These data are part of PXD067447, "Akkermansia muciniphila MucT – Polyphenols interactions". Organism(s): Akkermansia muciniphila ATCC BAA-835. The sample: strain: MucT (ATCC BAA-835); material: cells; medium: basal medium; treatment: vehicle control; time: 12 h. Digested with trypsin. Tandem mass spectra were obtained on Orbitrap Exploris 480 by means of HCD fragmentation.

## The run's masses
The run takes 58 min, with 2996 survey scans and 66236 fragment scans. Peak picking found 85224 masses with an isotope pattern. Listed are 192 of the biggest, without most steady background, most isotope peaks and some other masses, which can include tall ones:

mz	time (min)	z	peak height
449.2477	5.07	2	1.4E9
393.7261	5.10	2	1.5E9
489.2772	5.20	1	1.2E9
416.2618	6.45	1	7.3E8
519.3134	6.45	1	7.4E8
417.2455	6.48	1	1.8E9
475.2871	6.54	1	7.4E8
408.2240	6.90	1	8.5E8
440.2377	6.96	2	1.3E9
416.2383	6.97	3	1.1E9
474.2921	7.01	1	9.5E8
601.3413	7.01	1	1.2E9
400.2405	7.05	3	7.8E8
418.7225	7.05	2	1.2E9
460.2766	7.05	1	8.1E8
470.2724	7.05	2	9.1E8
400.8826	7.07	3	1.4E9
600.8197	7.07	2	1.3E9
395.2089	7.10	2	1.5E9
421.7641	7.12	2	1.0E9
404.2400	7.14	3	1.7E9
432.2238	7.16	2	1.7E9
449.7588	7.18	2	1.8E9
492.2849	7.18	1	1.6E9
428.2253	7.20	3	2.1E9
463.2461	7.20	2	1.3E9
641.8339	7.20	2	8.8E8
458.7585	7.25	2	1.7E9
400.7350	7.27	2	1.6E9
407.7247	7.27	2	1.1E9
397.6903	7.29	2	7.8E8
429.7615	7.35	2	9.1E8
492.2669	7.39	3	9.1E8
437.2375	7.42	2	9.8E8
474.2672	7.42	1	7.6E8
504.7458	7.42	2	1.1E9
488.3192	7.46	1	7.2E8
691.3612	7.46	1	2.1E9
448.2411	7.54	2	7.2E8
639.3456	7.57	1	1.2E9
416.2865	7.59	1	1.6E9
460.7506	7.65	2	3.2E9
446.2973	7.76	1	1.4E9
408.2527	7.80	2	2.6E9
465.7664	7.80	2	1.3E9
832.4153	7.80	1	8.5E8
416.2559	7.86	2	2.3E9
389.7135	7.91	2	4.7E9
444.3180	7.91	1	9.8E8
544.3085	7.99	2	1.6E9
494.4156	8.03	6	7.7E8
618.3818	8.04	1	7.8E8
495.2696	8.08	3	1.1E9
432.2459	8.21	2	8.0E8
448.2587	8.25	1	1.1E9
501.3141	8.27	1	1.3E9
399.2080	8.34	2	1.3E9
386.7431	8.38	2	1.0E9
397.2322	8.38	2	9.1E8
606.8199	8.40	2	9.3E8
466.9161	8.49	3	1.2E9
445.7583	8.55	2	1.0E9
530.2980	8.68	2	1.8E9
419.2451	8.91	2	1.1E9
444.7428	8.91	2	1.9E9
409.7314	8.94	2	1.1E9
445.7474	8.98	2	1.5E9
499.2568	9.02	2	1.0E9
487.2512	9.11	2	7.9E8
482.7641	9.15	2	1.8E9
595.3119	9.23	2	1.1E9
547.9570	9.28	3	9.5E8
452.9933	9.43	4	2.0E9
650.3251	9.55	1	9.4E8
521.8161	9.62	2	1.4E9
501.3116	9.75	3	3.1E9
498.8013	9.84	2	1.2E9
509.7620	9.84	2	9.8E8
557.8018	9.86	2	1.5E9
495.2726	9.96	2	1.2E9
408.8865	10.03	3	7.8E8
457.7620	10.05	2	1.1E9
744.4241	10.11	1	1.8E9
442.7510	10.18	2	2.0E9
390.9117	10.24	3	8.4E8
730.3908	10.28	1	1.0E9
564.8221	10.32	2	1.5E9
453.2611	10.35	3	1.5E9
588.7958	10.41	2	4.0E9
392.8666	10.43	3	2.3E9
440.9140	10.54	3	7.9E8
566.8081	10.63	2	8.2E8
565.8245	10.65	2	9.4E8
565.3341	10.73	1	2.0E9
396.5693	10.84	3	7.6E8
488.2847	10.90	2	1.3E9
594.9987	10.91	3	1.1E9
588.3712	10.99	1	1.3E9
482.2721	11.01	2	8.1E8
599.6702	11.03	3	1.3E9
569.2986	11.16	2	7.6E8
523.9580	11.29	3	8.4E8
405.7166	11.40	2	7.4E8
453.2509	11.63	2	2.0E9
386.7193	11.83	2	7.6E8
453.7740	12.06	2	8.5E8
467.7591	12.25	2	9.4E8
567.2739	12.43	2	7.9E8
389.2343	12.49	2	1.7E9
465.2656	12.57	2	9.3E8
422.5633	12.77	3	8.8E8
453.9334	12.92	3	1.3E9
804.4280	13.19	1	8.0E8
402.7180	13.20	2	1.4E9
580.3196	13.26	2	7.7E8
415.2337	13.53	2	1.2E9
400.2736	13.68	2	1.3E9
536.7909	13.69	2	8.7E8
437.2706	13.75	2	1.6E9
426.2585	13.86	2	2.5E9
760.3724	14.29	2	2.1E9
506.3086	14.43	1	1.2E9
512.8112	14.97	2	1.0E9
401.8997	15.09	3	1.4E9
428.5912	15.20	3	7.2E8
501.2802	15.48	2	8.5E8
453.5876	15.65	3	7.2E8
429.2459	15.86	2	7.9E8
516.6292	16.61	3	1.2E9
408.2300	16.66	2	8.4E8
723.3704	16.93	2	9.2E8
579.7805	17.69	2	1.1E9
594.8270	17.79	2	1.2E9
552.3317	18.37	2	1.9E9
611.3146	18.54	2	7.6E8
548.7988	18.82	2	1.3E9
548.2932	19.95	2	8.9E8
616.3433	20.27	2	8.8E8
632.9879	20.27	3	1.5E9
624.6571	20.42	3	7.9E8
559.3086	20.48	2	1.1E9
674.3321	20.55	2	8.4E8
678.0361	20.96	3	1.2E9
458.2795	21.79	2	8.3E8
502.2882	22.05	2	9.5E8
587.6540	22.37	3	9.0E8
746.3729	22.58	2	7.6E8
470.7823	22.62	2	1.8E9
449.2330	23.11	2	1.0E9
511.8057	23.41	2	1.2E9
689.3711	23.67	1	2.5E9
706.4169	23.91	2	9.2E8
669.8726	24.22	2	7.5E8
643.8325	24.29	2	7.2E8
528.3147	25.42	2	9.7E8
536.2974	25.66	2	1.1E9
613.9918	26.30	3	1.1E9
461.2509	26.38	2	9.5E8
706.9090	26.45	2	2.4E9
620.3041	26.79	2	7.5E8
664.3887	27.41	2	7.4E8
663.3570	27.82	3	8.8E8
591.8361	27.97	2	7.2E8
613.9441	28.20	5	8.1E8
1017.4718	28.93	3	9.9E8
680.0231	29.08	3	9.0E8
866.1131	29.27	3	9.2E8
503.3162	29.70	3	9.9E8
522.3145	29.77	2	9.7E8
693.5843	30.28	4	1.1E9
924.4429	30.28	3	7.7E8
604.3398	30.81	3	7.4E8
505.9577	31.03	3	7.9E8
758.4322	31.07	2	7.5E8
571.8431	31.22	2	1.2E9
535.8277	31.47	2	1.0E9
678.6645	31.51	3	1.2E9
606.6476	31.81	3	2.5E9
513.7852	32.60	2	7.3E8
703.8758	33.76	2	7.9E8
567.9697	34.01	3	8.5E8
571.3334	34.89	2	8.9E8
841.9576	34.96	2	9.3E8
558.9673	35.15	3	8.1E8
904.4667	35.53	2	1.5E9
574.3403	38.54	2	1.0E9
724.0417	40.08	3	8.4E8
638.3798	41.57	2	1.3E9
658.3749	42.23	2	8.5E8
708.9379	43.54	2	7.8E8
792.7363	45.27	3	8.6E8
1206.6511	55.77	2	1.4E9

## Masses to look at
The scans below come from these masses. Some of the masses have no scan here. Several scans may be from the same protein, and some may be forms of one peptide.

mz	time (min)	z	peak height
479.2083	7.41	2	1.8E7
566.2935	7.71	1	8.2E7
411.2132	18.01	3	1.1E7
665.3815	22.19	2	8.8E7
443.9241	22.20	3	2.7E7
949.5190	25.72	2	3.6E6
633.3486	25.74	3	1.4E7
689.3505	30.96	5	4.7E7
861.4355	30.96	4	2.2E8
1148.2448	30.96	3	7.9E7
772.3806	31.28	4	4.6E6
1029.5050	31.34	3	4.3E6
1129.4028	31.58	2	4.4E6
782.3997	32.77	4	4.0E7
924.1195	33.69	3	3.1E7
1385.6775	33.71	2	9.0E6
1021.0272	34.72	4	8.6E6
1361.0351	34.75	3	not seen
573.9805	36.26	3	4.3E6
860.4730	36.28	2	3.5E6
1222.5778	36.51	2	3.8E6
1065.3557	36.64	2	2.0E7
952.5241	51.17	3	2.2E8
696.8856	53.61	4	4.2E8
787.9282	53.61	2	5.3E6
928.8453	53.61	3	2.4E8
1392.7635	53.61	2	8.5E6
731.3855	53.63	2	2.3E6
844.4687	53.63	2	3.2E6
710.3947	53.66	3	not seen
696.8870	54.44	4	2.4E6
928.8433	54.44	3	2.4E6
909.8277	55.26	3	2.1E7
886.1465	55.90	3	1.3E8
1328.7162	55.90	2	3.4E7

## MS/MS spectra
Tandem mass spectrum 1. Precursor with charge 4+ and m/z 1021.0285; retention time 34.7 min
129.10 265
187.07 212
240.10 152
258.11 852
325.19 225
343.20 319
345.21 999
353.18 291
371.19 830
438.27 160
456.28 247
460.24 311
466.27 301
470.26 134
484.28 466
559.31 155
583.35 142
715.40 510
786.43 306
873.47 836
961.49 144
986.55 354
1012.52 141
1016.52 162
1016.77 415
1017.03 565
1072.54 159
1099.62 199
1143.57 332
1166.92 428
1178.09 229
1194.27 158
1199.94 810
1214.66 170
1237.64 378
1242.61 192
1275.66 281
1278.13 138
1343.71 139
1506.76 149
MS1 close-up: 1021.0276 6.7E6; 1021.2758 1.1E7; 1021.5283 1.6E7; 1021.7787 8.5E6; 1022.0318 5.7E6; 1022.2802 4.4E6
Call: EGALIVANVKGMKNTAEGYNVATDKYEDLLSAGVVDPTK
Match confidence: almost certain
Fragment ions:
y3 +PTK: 345.21
y4 +D: 460.24
y5 +V: 559.31
y7 +GV: 715.40
y8 +A: 786.43
y9 +S: 873.47
y10 +L: 986.55
y12 +DL: 1214.66
y13 +E: 1343.71
y14 +Y: 1506.76
y18++: 961.49
y22++: 1178.09
y23++ +E: 1242.61
y24++ +A: 1278.13
y33+++: 1166.92
y34+++ +V: 1199.94
y35+++ +I: 1237.64
b2 +EG: 187.07
b3 +A: 258.11
b4 +L: 371.19
b5 +I: 484.28
b6 +V: 583.35
y1-H2O: 129.10
b3-H2O: 240.10
b4-H2O: 353.18
b5-H2O: 466.27
a4: 343.20
a5: 456.28
prec-H2O++++: 1016.52
prec-NH3++++: 1016.77
prec-NH3++++ iso1: 1017.03

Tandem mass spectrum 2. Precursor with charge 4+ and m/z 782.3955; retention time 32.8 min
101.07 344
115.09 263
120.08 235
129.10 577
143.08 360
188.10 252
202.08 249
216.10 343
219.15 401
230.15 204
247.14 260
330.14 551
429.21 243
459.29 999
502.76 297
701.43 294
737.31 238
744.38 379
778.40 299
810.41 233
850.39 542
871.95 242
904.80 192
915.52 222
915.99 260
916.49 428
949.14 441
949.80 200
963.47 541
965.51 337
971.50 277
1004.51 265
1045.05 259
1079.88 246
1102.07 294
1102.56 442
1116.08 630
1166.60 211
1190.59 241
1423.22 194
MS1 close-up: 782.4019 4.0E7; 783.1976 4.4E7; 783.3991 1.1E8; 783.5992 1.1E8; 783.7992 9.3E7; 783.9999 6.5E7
Call: NTAEGYNVATDKYEDLLSAGVVDPTKVTR
Match confidence: about even
Fragment ions:
y6: 701.43
y8 +VD: 915.52
b2 +NT: 216.10
y19-NH3++: 1045.05
a2: 188.10
Further peaks fit a co-eluting peptide: SNQVFVYTKPGMDITPTVMKELNKDAPEGFDPSKK, 5+, precursor 783.20. Ions: b2 202.08, b3 330.14, b4 429.21, y4 459.29, y9 1004.51

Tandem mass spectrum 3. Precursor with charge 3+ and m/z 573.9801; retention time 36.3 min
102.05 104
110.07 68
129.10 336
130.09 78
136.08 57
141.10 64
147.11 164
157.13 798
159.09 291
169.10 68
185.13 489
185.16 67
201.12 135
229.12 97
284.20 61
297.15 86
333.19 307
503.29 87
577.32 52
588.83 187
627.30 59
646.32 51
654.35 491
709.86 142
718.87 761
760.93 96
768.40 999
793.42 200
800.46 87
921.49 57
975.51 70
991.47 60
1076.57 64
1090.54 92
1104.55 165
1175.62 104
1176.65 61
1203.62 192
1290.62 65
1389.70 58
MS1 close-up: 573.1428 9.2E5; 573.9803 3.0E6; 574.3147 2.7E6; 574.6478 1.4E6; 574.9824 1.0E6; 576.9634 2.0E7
Call: ALVEMGRYPSLGLWK
Match confidence: almost certain
Fragment ions:
y1 +K: 147.11
y2 +W: 333.19
y4 +GL: 503.29
y7 +PSL: 800.46
y10 +GRY: 1176.65
y10++: 588.83
y11++ +M: 654.35
y12++ +E: 718.87
y13++ +V: 768.40
b2 +AL: 185.13
b3 +V: 284.20
b10: 1104.55
y1-H2O: 129.10
y1-NH3: 130.09
y12-H2O++: 709.86
a2: 157.13
int SL: 201.12
int VE: 229.12
imm(E): 102.05
imm(Y): 136.08
imm(W): 159.09

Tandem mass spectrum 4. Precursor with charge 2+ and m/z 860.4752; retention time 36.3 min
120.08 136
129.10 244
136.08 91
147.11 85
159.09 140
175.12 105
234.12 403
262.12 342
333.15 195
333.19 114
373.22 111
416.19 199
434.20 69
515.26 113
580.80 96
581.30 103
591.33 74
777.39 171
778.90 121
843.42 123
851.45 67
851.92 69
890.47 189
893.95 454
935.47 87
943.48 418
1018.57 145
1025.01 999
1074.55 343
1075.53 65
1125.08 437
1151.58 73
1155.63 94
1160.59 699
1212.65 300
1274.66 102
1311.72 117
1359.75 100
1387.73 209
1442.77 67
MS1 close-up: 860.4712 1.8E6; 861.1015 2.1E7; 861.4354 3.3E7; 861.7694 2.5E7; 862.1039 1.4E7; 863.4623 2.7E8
Call: ALVEMGRYPSLGLWK
Match confidence: about even
Fragment ions:
y1 +K: 147.11
y2 +W: 333.19
b12: 1274.66
b13 +L: 1387.73
y1-H2O: 129.10
b14-NH3++: 778.90
a13: 1359.75
prec-H2O++: 851.45
imm(Y): 136.08
imm(W): 159.09
Further peaks fit a co-eluting peptide: NFATVYVTENMVGHKLGEFAPTR, 3+, precursor 861.10. Ions: y1 175.12, b2 262.12, b3 333.15, b4 434.20, y5 591.33, y7 777.39, y8 890.47, y9 1018.57, y10 1155.63, y11 1212.65, y12 1311.72

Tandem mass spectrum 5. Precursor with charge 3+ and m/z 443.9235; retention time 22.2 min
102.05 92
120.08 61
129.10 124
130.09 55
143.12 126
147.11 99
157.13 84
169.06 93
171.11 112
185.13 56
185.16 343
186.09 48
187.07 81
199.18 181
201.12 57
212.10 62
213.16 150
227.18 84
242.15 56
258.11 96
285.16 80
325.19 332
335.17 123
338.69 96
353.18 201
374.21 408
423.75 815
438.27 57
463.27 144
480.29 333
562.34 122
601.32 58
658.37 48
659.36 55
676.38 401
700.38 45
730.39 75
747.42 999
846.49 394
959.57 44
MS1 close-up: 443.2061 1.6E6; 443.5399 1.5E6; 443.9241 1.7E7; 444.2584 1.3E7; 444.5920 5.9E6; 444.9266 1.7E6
Call: EGALIVANVKGMK
Match confidence: almost certain
Fragment ions:
y1 +K: 147.11
y3 +GM: 335.17
y4 +K: 463.27
y5 +V: 562.34
y6 +N: 676.38
y6++: 338.69
y7 +A: 747.42
y7++: 374.21
y8 +V: 846.49
y8++: 423.75
y9 +I: 959.57
y9++: 480.29
b2 +EG: 187.07
b3 +A: 258.11
y1-H2O: 129.10
y1-NH3: 130.09
y6-NH3: 659.36
y7-NH3: 730.39
b2-H2O: 169.06
b4-H2O: 353.18
a1: 102.05
int VA-CO: 143.12
int VA: 171.11
int IV-CO: 185.16
int AN: 186.09
int LI-CO: 199.18
int IV: 213.16
int LI: 227.18
int GAL: 242.15
int VAN: 285.16

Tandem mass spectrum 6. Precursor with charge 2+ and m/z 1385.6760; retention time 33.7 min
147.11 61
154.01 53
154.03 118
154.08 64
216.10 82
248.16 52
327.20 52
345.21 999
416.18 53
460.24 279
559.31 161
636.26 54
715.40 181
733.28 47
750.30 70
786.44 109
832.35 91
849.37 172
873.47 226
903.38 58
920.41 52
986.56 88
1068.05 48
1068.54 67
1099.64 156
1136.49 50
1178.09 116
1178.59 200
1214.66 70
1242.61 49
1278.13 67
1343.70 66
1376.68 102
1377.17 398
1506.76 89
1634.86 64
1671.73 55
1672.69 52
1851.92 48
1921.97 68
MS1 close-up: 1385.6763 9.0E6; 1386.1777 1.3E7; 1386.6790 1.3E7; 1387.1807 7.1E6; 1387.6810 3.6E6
Against scan 1, the neutral mass is about 1310.75 Da lighter. Recurring here: scan 1's y9, y10, y12, y13, y14, y22++, y23++ and y24++.
Call: NTAEGYNVATDKYEDLLSAGVVDPTK
Match confidence: almost certain
Fragment ions:
y1 +K: 147.11
y2 +T: 248.16
y3 +P: 345.21
y4 +D: 460.24
y5 +V: 559.31
y7 +GV: 715.40
y8 +A: 786.44
y9 +S: 873.47
y10 +L: 986.56
y11 +L: 1099.64
y12 +D: 1214.66
y13 +E: 1343.70
y14 +Y: 1506.76
y15 +K: 1634.86
y18 +ATD: 1921.97
y20++ +NV: 1068.05
y22++ +GY: 1178.09
y23++ +E: 1242.61
y24++ +A: 1278.13
b2 +NT: 216.10
b4 +AE: 416.18
b6 +GY: 636.26
b7 +N: 750.30
b8 +V: 849.37
b9 +A: 920.41
b11 +TD: 1136.49
b15: 1671.73
y3-H2O: 327.20
b7-NH3: 733.28
b8-NH3: 832.35
b9-NH3: 903.38
prec-NH3++: 1377.17
y22++ iso1: 1178.59

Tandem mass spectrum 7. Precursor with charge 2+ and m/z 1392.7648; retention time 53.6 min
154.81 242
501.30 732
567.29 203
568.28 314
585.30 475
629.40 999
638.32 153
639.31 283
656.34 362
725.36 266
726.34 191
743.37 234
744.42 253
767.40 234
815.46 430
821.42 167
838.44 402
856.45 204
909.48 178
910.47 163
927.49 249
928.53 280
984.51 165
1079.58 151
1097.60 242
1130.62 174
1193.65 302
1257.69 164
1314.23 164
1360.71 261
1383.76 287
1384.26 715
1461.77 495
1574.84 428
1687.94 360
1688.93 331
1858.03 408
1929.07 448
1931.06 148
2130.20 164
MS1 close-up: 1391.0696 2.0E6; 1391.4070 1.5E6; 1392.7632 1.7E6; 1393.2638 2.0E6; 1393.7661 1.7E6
Call: SALQNAASIAGLLLTTECVIADKPEKK
Match confidence: almost certain
Fragment ions:
y4: 501.30
y5 +K: 629.40
y6 +D: 744.42
y7 +A: 815.46
y10 +CVI: 1130.62
y12 +TE: 1360.71
y13 +T: 1461.77
y14 +L: 1574.84
y15 +L: 1687.94
y17 +GL: 1858.03
y18 +A: 1929.07
b6: 585.30
b7 +A: 656.34
b8 +S: 743.37
b9 +I: 856.45
b10 +A: 927.49
b11 +G: 984.51
b12 +L: 1097.60
b6-H2O: 567.29
b6-NH3: 568.28
b7-H2O: 638.32
b7-NH3: 639.31
b8-H2O: 725.36
b8-NH3: 726.34
b9-H2O: 838.44
b10-H2O: 909.48
b10-NH3: 910.47
b12-H2O: 1079.58
b13-NH3: 1193.65
prec-H2O++: 1383.76
prec-NH3++: 1384.26

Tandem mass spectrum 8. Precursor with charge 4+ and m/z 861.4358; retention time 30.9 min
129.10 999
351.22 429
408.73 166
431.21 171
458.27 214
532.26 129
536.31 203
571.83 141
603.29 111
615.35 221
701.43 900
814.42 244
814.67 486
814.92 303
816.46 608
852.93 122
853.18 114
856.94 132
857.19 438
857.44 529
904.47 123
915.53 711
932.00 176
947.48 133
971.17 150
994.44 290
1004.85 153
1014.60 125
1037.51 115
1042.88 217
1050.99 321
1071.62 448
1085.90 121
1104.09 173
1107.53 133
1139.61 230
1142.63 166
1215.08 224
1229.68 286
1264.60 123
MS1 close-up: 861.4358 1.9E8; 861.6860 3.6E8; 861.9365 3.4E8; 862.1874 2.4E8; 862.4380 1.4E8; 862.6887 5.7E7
Call: GMKNTAEGYNVATDKYEDLLSAGVVDPTKVTR
Match confidence: almost certain
Fragment ions:
y6: 701.43
y6++: 351.22
y7 +D: 816.46
y7++: 408.73
y8 +V: 915.53
y8++: 458.27
y9 +V: 1014.60
y10 +G: 1071.62
y10++: 536.31
y11++ +A: 571.83
y12 +S: 1229.68
y12++: 615.35
y17++: 932.00
y20++ +TDK: 1104.09
y21++ +A: 1139.61
y25+++: 904.47
y26+++ +E: 947.48
y27+++ +A: 971.17
y28+++ +T: 1004.85
y30++++ +KN: 814.42
b4: 431.21
b5 +T: 532.26
b6 +A: 603.29
b18++: 994.44
b19++ +L: 1050.99
b20++ +L: 1107.53
b23++ +SAG: 1215.08
b24++ +V: 1264.60
prec-H2O++++: 856.94
prec-NH3++++: 857.19
y30++++ iso1: 814.67
y30++++ iso2: 814.92
prec-NH3++++ iso1: 857.44

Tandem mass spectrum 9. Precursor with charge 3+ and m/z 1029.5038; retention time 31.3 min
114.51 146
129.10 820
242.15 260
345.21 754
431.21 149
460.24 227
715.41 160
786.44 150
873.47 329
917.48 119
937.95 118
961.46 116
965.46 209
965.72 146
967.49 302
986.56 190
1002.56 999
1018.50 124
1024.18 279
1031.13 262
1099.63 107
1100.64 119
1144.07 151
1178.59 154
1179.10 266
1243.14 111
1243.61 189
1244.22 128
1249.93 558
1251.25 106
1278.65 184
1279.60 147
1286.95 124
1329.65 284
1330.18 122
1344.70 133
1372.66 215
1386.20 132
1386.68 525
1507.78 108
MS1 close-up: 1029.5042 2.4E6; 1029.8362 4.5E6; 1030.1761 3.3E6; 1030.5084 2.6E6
Compared with scan 6, the neutral mass is about 316.15 Da heavier. Shared peaks include that scan's y3, y4, y7, y8, y9, y10 and y11.
Call: GMKNTAEGYNVATDKYEDLLSAGVVDPTK
Match confidence: highly likely
Fragment ions:
y3 +PTK: 345.21
y4 +D: 460.24
y7 +GVV: 715.41
y8 +A: 786.44
y9 +S: 873.47
y10 +L: 986.56
y11 +L: 1099.63
b4: 431.21
y1-H2O: 129.10
y11 iso1: 1100.64

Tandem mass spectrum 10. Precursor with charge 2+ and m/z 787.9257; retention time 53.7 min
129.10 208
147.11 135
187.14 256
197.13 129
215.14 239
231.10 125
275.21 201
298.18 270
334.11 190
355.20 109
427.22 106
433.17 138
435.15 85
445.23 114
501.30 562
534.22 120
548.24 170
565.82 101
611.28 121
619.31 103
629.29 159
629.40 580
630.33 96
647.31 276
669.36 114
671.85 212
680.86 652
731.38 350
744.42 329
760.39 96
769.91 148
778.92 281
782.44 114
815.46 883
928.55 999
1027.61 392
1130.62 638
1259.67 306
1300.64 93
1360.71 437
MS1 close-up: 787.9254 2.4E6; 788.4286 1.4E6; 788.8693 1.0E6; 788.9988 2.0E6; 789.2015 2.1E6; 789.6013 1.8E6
Relative to scan 7, this peptide measures about 1209.68 Da lighter. Shared peaks include that scan's y4, y5, y6, y7, y10 and y12.
Call: LTTECVIADKPEKK
Match confidence: almost certain
Fragment ions:
y1 +K: 147.11
y2 +K: 275.21
y4 +PE: 501.30
y5 +K: 629.40
y6 +D: 744.42
y7 +A: 815.46
y8 +I: 928.55
y9 +V: 1027.61
y10 +C: 1130.62
y10++: 565.82
y11 +E: 1259.67
y12 +T: 1360.71
y12++: 680.86
y13++ +T: 731.38
b2 +LT: 215.14
b4 +TE: 445.23
b5 +C: 548.24
b6 +V: 647.31
b7 +I: 760.39
b12: 1300.64
y1-H2O: 129.10
y12-H2O++: 671.85
b2-H2O: 197.13
b3-H2O: 298.18
b4-H2O: 427.22
b6-H2O: 629.29
a2: 187.14
a6: 619.31
prec-H2O++: 778.92
int TE: 231.10
int TEC: 334.11
int KPE: 355.20
int TECV: 433.17
int TTEC: 435.15

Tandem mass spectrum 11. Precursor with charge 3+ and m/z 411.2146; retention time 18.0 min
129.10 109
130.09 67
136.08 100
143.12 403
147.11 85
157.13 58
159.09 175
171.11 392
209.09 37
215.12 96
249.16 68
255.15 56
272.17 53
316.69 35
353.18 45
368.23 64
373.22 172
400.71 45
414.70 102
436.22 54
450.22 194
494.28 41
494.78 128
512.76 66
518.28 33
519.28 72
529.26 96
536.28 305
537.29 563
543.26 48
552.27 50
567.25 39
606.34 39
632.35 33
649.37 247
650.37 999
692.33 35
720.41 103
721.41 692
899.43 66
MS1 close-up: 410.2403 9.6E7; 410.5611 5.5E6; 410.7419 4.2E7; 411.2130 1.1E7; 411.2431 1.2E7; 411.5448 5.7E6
Call: no reliable match

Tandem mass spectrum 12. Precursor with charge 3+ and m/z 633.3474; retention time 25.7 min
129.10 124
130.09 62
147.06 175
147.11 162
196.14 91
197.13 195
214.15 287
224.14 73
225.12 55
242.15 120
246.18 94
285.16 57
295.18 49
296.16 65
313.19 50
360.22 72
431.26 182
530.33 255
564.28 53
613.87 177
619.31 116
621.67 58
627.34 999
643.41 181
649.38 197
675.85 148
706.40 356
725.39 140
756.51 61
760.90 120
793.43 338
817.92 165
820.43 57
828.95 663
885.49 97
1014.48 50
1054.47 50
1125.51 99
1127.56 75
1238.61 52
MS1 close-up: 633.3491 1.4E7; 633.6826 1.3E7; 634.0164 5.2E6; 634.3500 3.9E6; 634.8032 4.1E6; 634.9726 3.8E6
Call: QLAC(+71.04)NAGREGALIVANVK
Match confidence: highly likely
Fragment ions:
y1 +K: 147.11
y2 +V: 246.18
y3 +N: 360.22
y4 +A: 431.26
y5 +V: 530.33
y6 +I: 643.41
y7 +L: 756.51
y12++: 613.87
y13++ +A: 649.38
y14++ +N: 706.40
y15++ +C(+71.04): 793.43
y16++ +A: 828.95
y17++ +L: 885.49
b2 +QL: 242.15
b3 +A: 313.19
b9: 1014.48
y1-H2O: 129.10
y1-NH3: 130.09
y16-NH3++: 820.43
b2-H2O: 224.14
b2-NH3: 225.12
b3-H2O: 295.18
b3-NH3: 296.16
b10-NH3: 1054.47
b11-NH3: 1125.51
b12-NH3: 1238.61
b12-H2O++: 619.31
b13-H2O++: 675.85
b14-H2O++: 725.39
b15-H2O++: 760.90
b16-H2O++: 817.92
a2: 214.15
prec-H2O+++: 627.34
int VAN: 285.16

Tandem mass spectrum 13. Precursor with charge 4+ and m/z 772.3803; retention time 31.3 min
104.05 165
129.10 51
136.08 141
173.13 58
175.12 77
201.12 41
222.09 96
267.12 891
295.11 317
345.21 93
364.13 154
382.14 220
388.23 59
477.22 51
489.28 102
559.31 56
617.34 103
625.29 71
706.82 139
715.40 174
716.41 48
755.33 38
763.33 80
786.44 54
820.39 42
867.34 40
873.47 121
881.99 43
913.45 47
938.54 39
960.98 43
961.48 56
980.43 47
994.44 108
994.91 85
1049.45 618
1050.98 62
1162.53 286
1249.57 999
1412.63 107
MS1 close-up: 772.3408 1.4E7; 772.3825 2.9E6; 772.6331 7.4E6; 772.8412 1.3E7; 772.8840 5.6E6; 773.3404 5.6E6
The same neutral mass as scan 9, at another charge and at about the same time. The peaks in common include scan 9's y3, y7, y8 and y9.
Call: GMKNTAEGYNVATDKYEDLLSAGVVDPTK
Match confidence: highly likely
Fragment ions:
y3 +PTK: 345.21
y5 +VD: 559.31
y7 +GV: 715.40
y8 +A: 786.44
y9 +S: 873.47
b18++: 994.44
b19++ +L: 1050.98
y1-H2O: 129.10
imm(M): 104.05
imm(Y): 136.08

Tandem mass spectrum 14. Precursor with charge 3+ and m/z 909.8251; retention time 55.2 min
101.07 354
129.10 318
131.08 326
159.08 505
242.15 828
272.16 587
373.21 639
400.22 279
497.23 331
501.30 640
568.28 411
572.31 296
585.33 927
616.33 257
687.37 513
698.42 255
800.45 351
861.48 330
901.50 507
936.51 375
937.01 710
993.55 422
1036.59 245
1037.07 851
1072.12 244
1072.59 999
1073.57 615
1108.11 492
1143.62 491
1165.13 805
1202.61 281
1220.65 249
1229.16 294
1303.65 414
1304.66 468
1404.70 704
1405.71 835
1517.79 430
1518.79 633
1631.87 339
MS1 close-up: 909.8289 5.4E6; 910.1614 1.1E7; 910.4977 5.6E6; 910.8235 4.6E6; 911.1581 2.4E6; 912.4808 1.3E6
Compared with scan 7, the neutral mass is about 57.06 Da lighter. Moved by the same mass: that scan's y6 to 687.37, y10 to 1073.57 (y9 here), y12 to 1303.65 (y11 here), y13 to 1404.70 (y12 here), y14 to 1517.79 (y13 here).
Call: SALQNAASIAGLLLTTEC(+71.04)VIADKPEK
Match confidence: more likely than not
Fragment ions:
y3 +PEK: 373.21
y4 +K: 501.30
y5 +D: 616.33
y6 +A: 687.37
y7 +I: 800.45
y9 +C(+71.04)V: 1073.57
y10 +E: 1202.61
y11 +T: 1303.65
y12 +T: 1404.70
y13 +L: 1517.79
y17++: 936.51
b2 +SA: 159.08
b3 +L: 272.16
b4 +Q: 400.22
y1-H2O: 129.10
y4-H2O++: 242.15
b5-NH3: 497.23
b6-NH3: 568.28
a2: 131.08
imm(Q): 101.07
y17++ iso1: 937.01
y11 iso1: 1304.66
y12 iso1: 1405.71
y13 iso1: 1518.79

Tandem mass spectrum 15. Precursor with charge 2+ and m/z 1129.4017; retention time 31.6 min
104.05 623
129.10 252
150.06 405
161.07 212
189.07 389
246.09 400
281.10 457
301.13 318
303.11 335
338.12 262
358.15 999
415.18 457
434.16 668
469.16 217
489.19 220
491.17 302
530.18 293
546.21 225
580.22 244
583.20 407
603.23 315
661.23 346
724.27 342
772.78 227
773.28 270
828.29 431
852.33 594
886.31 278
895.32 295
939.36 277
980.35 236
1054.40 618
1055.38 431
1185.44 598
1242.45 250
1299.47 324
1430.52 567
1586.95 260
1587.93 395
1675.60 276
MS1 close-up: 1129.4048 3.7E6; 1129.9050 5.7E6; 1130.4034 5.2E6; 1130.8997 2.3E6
Call: KSC(+71.04)SCGSGASDMGGMGGMGGMGMM
Match confidence: about even
Fragment ions:
y1 +M: 150.06
y2 +M: 281.10
y3 +G: 338.12
y4 +M: 469.16
y6 +GG: 583.20
y9 +GGM: 828.29
b5: 580.22
b7 +GS: 724.27
b9 +GA: 852.33
b10 +S: 939.36
b11 +D: 1054.40
b12 +M: 1185.44
b13 +G: 1242.45
b14 +G: 1299.47
b15 +M: 1430.52
b17++ +GG: 772.78
b18 +M: 1675.60
b20++ +GG: 895.32
b20-H2O++: 886.31
b22-H2O++: 980.35
int MG-CO: 161.07
int MG: 189.07
int MGG: 246.09
int GGMG: 303.11
imm(M): 104.05
b17++ iso1: 773.28

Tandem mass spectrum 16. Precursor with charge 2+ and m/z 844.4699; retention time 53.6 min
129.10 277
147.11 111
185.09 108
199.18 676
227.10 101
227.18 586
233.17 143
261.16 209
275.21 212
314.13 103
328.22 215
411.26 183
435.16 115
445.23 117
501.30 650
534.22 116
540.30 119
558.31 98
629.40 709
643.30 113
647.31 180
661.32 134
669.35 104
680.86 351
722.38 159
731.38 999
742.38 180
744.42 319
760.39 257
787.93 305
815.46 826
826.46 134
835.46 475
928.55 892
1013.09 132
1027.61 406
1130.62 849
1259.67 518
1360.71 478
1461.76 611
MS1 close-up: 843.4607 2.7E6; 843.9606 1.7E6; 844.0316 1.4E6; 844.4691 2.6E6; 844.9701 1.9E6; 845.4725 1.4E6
Against scan 10, the neutral mass is about 113.09 Da heavier. The peaks in common include that scan's y7, y8, y9, y10, y11, y12, y12++ and y13++. Shifted by that mass: that scan's b2 to 328.22 (b3 here), b4 to 558.31 (b5 here), b5 to 661.32 (b6 here), b6 to 760.39 (b7 here).
Call: LLTTECVIADKPEKK
Match confidence: almost certain
Fragment ions:
y1 +K: 147.11
y2 +K: 275.21
y4 +PE: 501.30
y5 +K: 629.40
y6 +D: 744.42
y7 +A: 815.46
y8 +I: 928.55
y9 +V: 1027.61
y10 +C: 1130.62
y11 +E: 1259.67
y12 +T: 1360.71
y12++: 680.86
y13 +T: 1461.76
y13++: 731.38
y14++ +L: 787.93
b2 +LL: 227.18
b3 +T: 328.22
b5 +TE: 558.31
b6 +C: 661.32
b7 +V: 760.39
y1-H2O: 129.10
y13-H2O++: 722.38
b4-H2O: 411.26
b5-H2O: 540.30
b7-H2O: 742.38
a2: 199.18
prec-H2O++: 835.46
int PE: 227.10
int TTEC: 435.16
int LTTE: 445.23

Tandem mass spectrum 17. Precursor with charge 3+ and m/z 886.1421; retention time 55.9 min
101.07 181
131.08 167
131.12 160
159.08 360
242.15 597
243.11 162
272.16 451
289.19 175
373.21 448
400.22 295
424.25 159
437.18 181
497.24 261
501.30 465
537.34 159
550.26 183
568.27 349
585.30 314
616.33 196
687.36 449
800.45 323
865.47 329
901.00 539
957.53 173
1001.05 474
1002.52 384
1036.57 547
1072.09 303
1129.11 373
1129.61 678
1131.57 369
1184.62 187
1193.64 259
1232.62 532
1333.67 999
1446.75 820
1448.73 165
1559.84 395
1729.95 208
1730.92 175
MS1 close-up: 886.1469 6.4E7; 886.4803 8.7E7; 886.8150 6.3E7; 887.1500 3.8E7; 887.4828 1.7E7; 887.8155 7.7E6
Compared with scan 7, the neutral mass is about 128.11 Da lighter. The peaks in common include scan 7's b6. Shifted by that mass: that scan's y7 to 687.36 (y6 here), y10 to 1002.52 (y9 here), y12 to 1232.62 (y11 here), y13 to 1333.67 (y12 here), y14 to 1446.75 (y13 here).
Call: SALQNAASIAGLLLTTECVIADKPEK
Match confidence: highly likely
Fragment ions:
y3 +PEK: 373.21
y4 +K: 501.30
y5 +D: 616.33
y6 +A: 687.36
y7 +I: 800.45
y9 +CV: 1002.52
y10 +E: 1131.57
y11 +T: 1232.62
y12 +T: 1333.67
y13 +L: 1446.75
y14 +L: 1559.84
y16 +GL: 1729.95
y16++: 865.47
y17++ +A: 901.00
y18++ +I: 957.53
y19++ +S: 1001.05
y20++ +A: 1036.57
y21++ +A: 1072.09
y22++ +N: 1129.11
b2 +SA: 159.08
b3 +L: 272.16
b4 +Q: 400.22
b6 +NA: 585.30
y4-H2O++: 242.15
y23-NH3++: 1184.62
b5-NH3: 497.24
b6-NH3: 568.27
b13-NH3: 1193.64
a2: 131.08
int QN: 243.11
imm(Q): 101.07
y22++ iso1: 1129.61

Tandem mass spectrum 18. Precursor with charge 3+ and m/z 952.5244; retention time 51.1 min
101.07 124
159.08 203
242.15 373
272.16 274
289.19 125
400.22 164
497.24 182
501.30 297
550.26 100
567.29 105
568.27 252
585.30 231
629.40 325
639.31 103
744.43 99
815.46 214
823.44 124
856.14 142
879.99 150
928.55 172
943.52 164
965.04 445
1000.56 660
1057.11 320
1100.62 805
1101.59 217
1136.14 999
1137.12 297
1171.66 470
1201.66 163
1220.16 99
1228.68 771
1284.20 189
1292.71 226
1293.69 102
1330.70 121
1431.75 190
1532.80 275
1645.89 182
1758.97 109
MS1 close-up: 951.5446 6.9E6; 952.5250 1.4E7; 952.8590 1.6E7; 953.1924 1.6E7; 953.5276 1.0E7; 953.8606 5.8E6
Relative to scan 7, the neutral mass is about 71.04 Da heavier. Shared peaks include scan 7's b6, y4, y5, y6 and y7. Shifted by that mass: that scan's y10 to 1201.66, y12 to 1431.75, y13 to 1532.80, y14 to 1645.89, y15 to 1758.97.
Call: SALQNAASIAGLLLTTEC(+71.04)VIADKPEKK
Match confidence: more likely than not
Fragment ions:
y4: 501.30
y5 +K: 629.40
y6 +D: 744.43
y7 +A: 815.46
y8 +I: 928.55
y10 +C(+71.04)V: 1201.66
y11 +E: 1330.70
y12 +T: 1431.75
y13 +T: 1532.80
y14 +L: 1645.89
y14++: 823.44
y15 +L: 1758.97
y15++: 879.99
y17++ +GL: 965.04
y18++ +A: 1000.56
y19++ +I: 1057.11
y20++ +S: 1100.62
y21++ +A: 1136.14
y22++ +A: 1171.66
y23++ +N: 1228.68
y24++ +Q: 1292.71
b2 +SA: 159.08
b3 +L: 272.16
b4 +Q: 400.22
b6 +NA: 585.30
y4-H2O++: 242.15
y23-NH3++: 1220.16
y24-NH3++: 1284.20
b5-NH3: 497.24
b6-H2O: 567.29
b6-NH3: 568.27
b7-NH3: 639.31
imm(Q): 101.07

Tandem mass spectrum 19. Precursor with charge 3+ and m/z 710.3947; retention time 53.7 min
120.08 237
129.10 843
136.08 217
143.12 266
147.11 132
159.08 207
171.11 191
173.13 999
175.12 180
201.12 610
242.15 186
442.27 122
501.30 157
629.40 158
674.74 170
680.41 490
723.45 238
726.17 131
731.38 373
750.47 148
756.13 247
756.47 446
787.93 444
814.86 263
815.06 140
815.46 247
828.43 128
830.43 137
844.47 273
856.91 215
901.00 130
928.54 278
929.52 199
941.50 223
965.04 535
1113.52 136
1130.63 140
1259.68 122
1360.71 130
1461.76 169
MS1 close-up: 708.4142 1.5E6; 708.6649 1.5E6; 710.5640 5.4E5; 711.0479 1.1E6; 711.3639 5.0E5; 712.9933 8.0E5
Compared with scan 16, the neutral mass is about 441.24 Da heavier. Shared peaks include that scan's y7, y8, y10, y11, y12, y13, y13++ and y14++.
Call: SIAGLLLTTECVIADKPEKK
Match confidence: highly likely
Fragment ions:
y1 +K: 147.11
y4 +PEK: 501.30
y5 +K: 629.40
y7 +AD: 815.46
y8 +I: 928.54
y10 +CV: 1130.63
y11 +E: 1259.68
y12 +T: 1360.71
y13 +T: 1461.76
y13++: 731.38
y14++ +L: 787.93
y15++ +L: 844.47
y16++ +L: 901.00
y17++ +G: 929.52
y18++ +A: 965.04
b2 +SI: 201.12
b5 +AGL: 442.27
y1-H2O: 129.10
y4-H2O++: 242.15
a2: 173.13
int GL-CO: 143.12
int GL: 171.11

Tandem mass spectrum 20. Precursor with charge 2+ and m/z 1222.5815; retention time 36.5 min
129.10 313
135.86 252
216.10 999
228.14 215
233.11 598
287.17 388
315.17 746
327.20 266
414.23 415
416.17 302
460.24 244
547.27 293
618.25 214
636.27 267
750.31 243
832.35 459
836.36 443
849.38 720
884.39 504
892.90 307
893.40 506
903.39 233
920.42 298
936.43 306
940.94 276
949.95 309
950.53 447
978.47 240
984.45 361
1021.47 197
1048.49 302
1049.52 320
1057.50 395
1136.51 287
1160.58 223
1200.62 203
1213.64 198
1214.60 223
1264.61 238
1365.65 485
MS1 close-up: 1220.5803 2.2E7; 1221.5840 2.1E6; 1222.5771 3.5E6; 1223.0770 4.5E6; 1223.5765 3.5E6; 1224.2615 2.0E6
Relative to scan 6, this peptide measures about 326.19 Da lighter. The peaks in common include that scan's b2, b4, b6, b7, b8 and b9. Shifted by that mass: scan 6's y5 to 233.11 (y2 here), y8 to 460.24 (y5 here), y9 to 547.27 (y6 here).
Call: NTAEGYNVATDKYEDLLSAGVVD
Match confidence: almost certain
Fragment ions:
y2 +VD: 233.11
y5 +AGV: 460.24
y6 +S: 547.27
b2 +NT: 216.10
b4 +AE: 416.17
b6 +GY: 636.27
b7 +N: 750.31
b8 +V: 849.38
b9 +A: 920.42
b10 +T: 1021.47
b15++: 836.36
b16++ +L: 892.90
b6-H2O: 618.25
b8-NH3: 832.35
b9-NH3: 903.39
b16-NH3++: 884.39
b17-NH3++: 940.94
b18-NH3++: 984.45
b20-NH3++: 1048.49
int AGV: 228.14
int SAGV: 315.17
int AGVV: 327.20
b16++ iso1: 893.40

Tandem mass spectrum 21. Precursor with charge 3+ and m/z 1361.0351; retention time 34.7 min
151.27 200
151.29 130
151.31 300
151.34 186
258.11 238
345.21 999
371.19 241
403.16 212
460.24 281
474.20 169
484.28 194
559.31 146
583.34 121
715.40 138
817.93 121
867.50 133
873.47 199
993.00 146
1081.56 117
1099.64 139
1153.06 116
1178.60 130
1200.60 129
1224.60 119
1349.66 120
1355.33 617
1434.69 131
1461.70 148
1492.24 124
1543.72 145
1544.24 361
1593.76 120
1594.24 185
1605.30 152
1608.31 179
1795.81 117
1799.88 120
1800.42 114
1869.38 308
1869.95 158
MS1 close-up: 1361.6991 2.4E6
The same neutral mass as scan 1, at another charge and at about the same time. Recurring here: scan 1's b4, b5, b6, y3, y4, y5, y7 and y9.
Call: EGALIVANVKGMKNTAEGYNVATDKYEDLLSAGVVDPTK
Match confidence: highly likely
Fragment ions:
y3 +PTK: 345.21
y4 +D: 460.24
y5 +V: 559.31
y7 +GV: 715.40
y9 +SA: 873.47
y11 +LL: 1099.64
y15++: 817.93
b3 +EGA: 258.11
b4 +L: 371.19
b5 +I: 484.28
b6 +V: 583.34
b9 +ANV: 867.50

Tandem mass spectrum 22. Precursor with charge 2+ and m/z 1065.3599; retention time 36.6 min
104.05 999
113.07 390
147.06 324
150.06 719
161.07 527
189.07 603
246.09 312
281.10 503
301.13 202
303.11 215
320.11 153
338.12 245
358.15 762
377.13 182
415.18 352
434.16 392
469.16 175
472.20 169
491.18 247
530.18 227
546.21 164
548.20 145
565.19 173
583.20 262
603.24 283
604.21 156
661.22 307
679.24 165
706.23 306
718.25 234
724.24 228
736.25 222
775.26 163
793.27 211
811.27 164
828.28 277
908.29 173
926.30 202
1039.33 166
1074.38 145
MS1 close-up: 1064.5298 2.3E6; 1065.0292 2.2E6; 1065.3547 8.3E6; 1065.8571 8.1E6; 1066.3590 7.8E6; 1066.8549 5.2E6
Call: SC(+71.04)SCGSGASDMGGMGGMGGMGMM
Match confidence: less likely
Fragment ions:
y1 +M: 150.06
y2 +M: 281.10
y3 +G: 338.12
y4 +M: 469.16
y6 +GG: 583.20
y9 +GGM: 828.28
b8: 724.24
b9 +S: 811.27
b10 +D: 926.30
y3-H2O: 320.11
b8-H2O: 706.23
b9-H2O: 793.27
b10-H2O: 908.29
b11-H2O: 1039.33
int MGG: 246.09
int GGMG: 303.11
int MGGM: 377.13
imm(M): 104.05

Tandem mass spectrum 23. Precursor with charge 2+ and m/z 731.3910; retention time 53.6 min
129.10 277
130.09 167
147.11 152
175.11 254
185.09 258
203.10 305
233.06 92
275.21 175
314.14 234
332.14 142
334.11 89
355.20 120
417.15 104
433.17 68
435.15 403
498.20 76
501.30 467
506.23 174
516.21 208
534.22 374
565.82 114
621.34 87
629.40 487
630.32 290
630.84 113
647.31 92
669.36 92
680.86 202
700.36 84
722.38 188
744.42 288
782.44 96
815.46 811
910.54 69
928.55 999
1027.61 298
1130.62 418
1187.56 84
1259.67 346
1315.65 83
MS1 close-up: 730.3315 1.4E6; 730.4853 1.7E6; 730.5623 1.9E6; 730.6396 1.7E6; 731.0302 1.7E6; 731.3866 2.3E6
Compared with scan 10, this peptide measures about 113.07 Da lighter. The peaks in common include scan 10's y6, y7, y8, y9, y10, y10++, y11 and y12++. Moved by the same mass: scan 10's b7 to 647.31 (b6 here), b12 to 1187.56 (b11 here).
Call: TTECVIADKPEKK
Match confidence: highly likely
Fragment ions:
y1 +K: 147.11
y2 +K: 275.21
y4 +PE: 501.30
y5 +K: 629.40
y6 +D: 744.42
y7 +A: 815.46
y8 +I: 928.55
y9 +V: 1027.61
y10 +C: 1130.62
y10++: 565.82
y11 +E: 1259.67
y12++ +T: 680.86
b2 +TT: 203.10
b4 +EC: 435.15
b5 +V: 534.22
b6 +I: 647.31
b11: 1187.56
b12 +K: 1315.65
y1-H2O: 129.10
y1-NH3: 130.09
y8-H2O: 910.54
y11-H2O++: 621.34
b2-H2O: 185.09
b3-H2O: 314.14
b4-H2O: 417.15
b5-H2O: 516.21
a2: 175.11
a5: 506.23
prec-H2O++: 722.38
int EC: 233.06
int TEC: 334.11
int KPE: 355.20
int TECV: 433.17

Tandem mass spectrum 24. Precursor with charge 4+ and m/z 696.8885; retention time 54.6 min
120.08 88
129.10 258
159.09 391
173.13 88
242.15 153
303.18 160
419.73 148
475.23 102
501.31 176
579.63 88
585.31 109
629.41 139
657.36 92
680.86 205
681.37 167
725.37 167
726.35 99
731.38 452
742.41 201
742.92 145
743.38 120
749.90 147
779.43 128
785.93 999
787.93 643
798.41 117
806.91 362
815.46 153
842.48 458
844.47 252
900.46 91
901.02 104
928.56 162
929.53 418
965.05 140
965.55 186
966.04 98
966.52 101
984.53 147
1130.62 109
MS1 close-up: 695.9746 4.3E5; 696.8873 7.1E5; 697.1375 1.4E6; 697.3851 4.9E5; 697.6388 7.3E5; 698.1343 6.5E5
Same neutral mass as scan 7, at another charge. Recurring here: that scan's b6, b8, b11, y4, y5, y7 and y10.
Call: SALQNAASIAGLLLTTECVIADKPEKK
Match confidence: almost certain
Fragment ions:
y4: 501.31
y5 +K: 629.41
y7 +AD: 815.46
y8 +I: 928.56
y10 +CV: 1130.62
y12++ +TE: 680.86
y13++ +T: 731.38
y14++ +L: 787.93
y15++ +L: 844.47
y16++ +L: 901.02
y17++ +G: 929.53
y18++ +A: 965.05
b6: 585.31
b8 +AS: 743.38
b11 +IAG: 984.53
y1-H2O: 129.10
y4-H2O++: 242.15
y14-NH3++: 779.43
b8-H2O: 725.37
b8-NH3: 726.35
b11-H2O: 966.52
y18++ iso1: 965.55

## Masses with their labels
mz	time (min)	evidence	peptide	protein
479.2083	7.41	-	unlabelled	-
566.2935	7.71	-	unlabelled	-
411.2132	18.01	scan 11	unlabelled	-
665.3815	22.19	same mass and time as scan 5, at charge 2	EGALIVANVKGMK	groEL
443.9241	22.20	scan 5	EGALIVANVKGMK	groEL
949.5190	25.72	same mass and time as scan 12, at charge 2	QLAC(+71.04)NAGREGALIVANVK	groEL
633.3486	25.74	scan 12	QLAC(+71.04)NAGREGALIVANVK	groEL
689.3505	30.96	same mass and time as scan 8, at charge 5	GMKNTAEGYNVATDKYEDLLSAGVVDPTKVTR	groEL
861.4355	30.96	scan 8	GMKNTAEGYNVATDKYEDLLSAGVVDPTKVTR	groEL
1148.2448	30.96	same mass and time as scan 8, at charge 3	GMKNTAEGYNVATDKYEDLLSAGVVDPTKVTR	groEL
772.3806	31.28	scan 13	GMKNTAEGYNVATDKYEDLLSAGVVDPTK	groEL
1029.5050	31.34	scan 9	GMKNTAEGYNVATDKYEDLLSAGVVDPTK	groEL
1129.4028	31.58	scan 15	KSC(+71.04)SCGSGASDMGGMGGMGGMGMM (uncertain)	groEL, if the peptide is right
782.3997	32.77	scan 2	NTAEGYNVATDKYEDLLSAGVVDPTKVTR (uncertain)	groEL, if the peptide is right
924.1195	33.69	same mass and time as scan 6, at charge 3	NTAEGYNVATDKYEDLLSAGVVDPTK	groEL
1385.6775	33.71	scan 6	NTAEGYNVATDKYEDLLSAGVVDPTK	groEL
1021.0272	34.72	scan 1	EGALIVANVKGMKNTAEGYNVATDKYEDLLSAGVVDPTK	groEL
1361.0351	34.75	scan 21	EGALIVANVKGMKNTAEGYNVATDKYEDLLSAGVVDPTK	groEL
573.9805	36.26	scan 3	ALVEMGRYPSLGLWK	ABC transporter related (B2ULB2)
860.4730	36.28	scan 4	ALVEMGRYPSLGLWK (uncertain)	ABC transporter related (B2ULB2), if the peptide is right
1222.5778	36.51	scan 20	NTAEGYNVATDKYEDLLSAGVVD	groEL
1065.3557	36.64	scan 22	SC(+71.04)SCGSGASDMGGMGGMGGMGMM (only a guess)	groEL, if the peptide is right
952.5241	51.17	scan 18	SALQNAASIAGLLLTTEC(+71.04)VIADKPEKK (uncertain)	groEL, if the peptide is right
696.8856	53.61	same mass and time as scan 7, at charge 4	SALQNAASIAGLLLTTECVIADKPEKK	groEL
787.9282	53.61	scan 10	LTTECVIADKPEKK	groEL
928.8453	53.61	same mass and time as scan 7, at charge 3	SALQNAASIAGLLLTTECVIADKPEKK	groEL
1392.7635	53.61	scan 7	SALQNAASIAGLLLTTECVIADKPEKK	groEL
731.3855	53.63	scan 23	TTECVIADKPEKK	groEL
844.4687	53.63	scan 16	LLTTECVIADKPEKK	groEL
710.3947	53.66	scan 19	SIAGLLLTTECVIADKPEKK	groEL
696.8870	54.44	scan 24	SALQNAASIAGLLLTTECVIADKPEKK	groEL
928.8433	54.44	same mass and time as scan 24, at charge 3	SALQNAASIAGLLLTTECVIADKPEKK	groEL
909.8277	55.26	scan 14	SALQNAASIAGLLLTTEC(+71.04)VIADKPEK (uncertain)	groEL, if the peptide is right
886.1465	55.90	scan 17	SALQNAASIAGLLLTTECVIADKPEK	groEL
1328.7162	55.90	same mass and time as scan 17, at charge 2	SALQNAASIAGLLLTTECVIADKPEK	groEL

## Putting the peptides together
- Scans 1, 5, 6, 7, 8, 9, 10, 12, 13, 16, 17, 19, 20, 21, 23 and 24: 13 peptides of Chaperonin GroEL (groEL, B2UKV8). These scans cover residues 451-527 of its 550 residues. Scans 2, 14, 15, 18 and 22 may belong here too.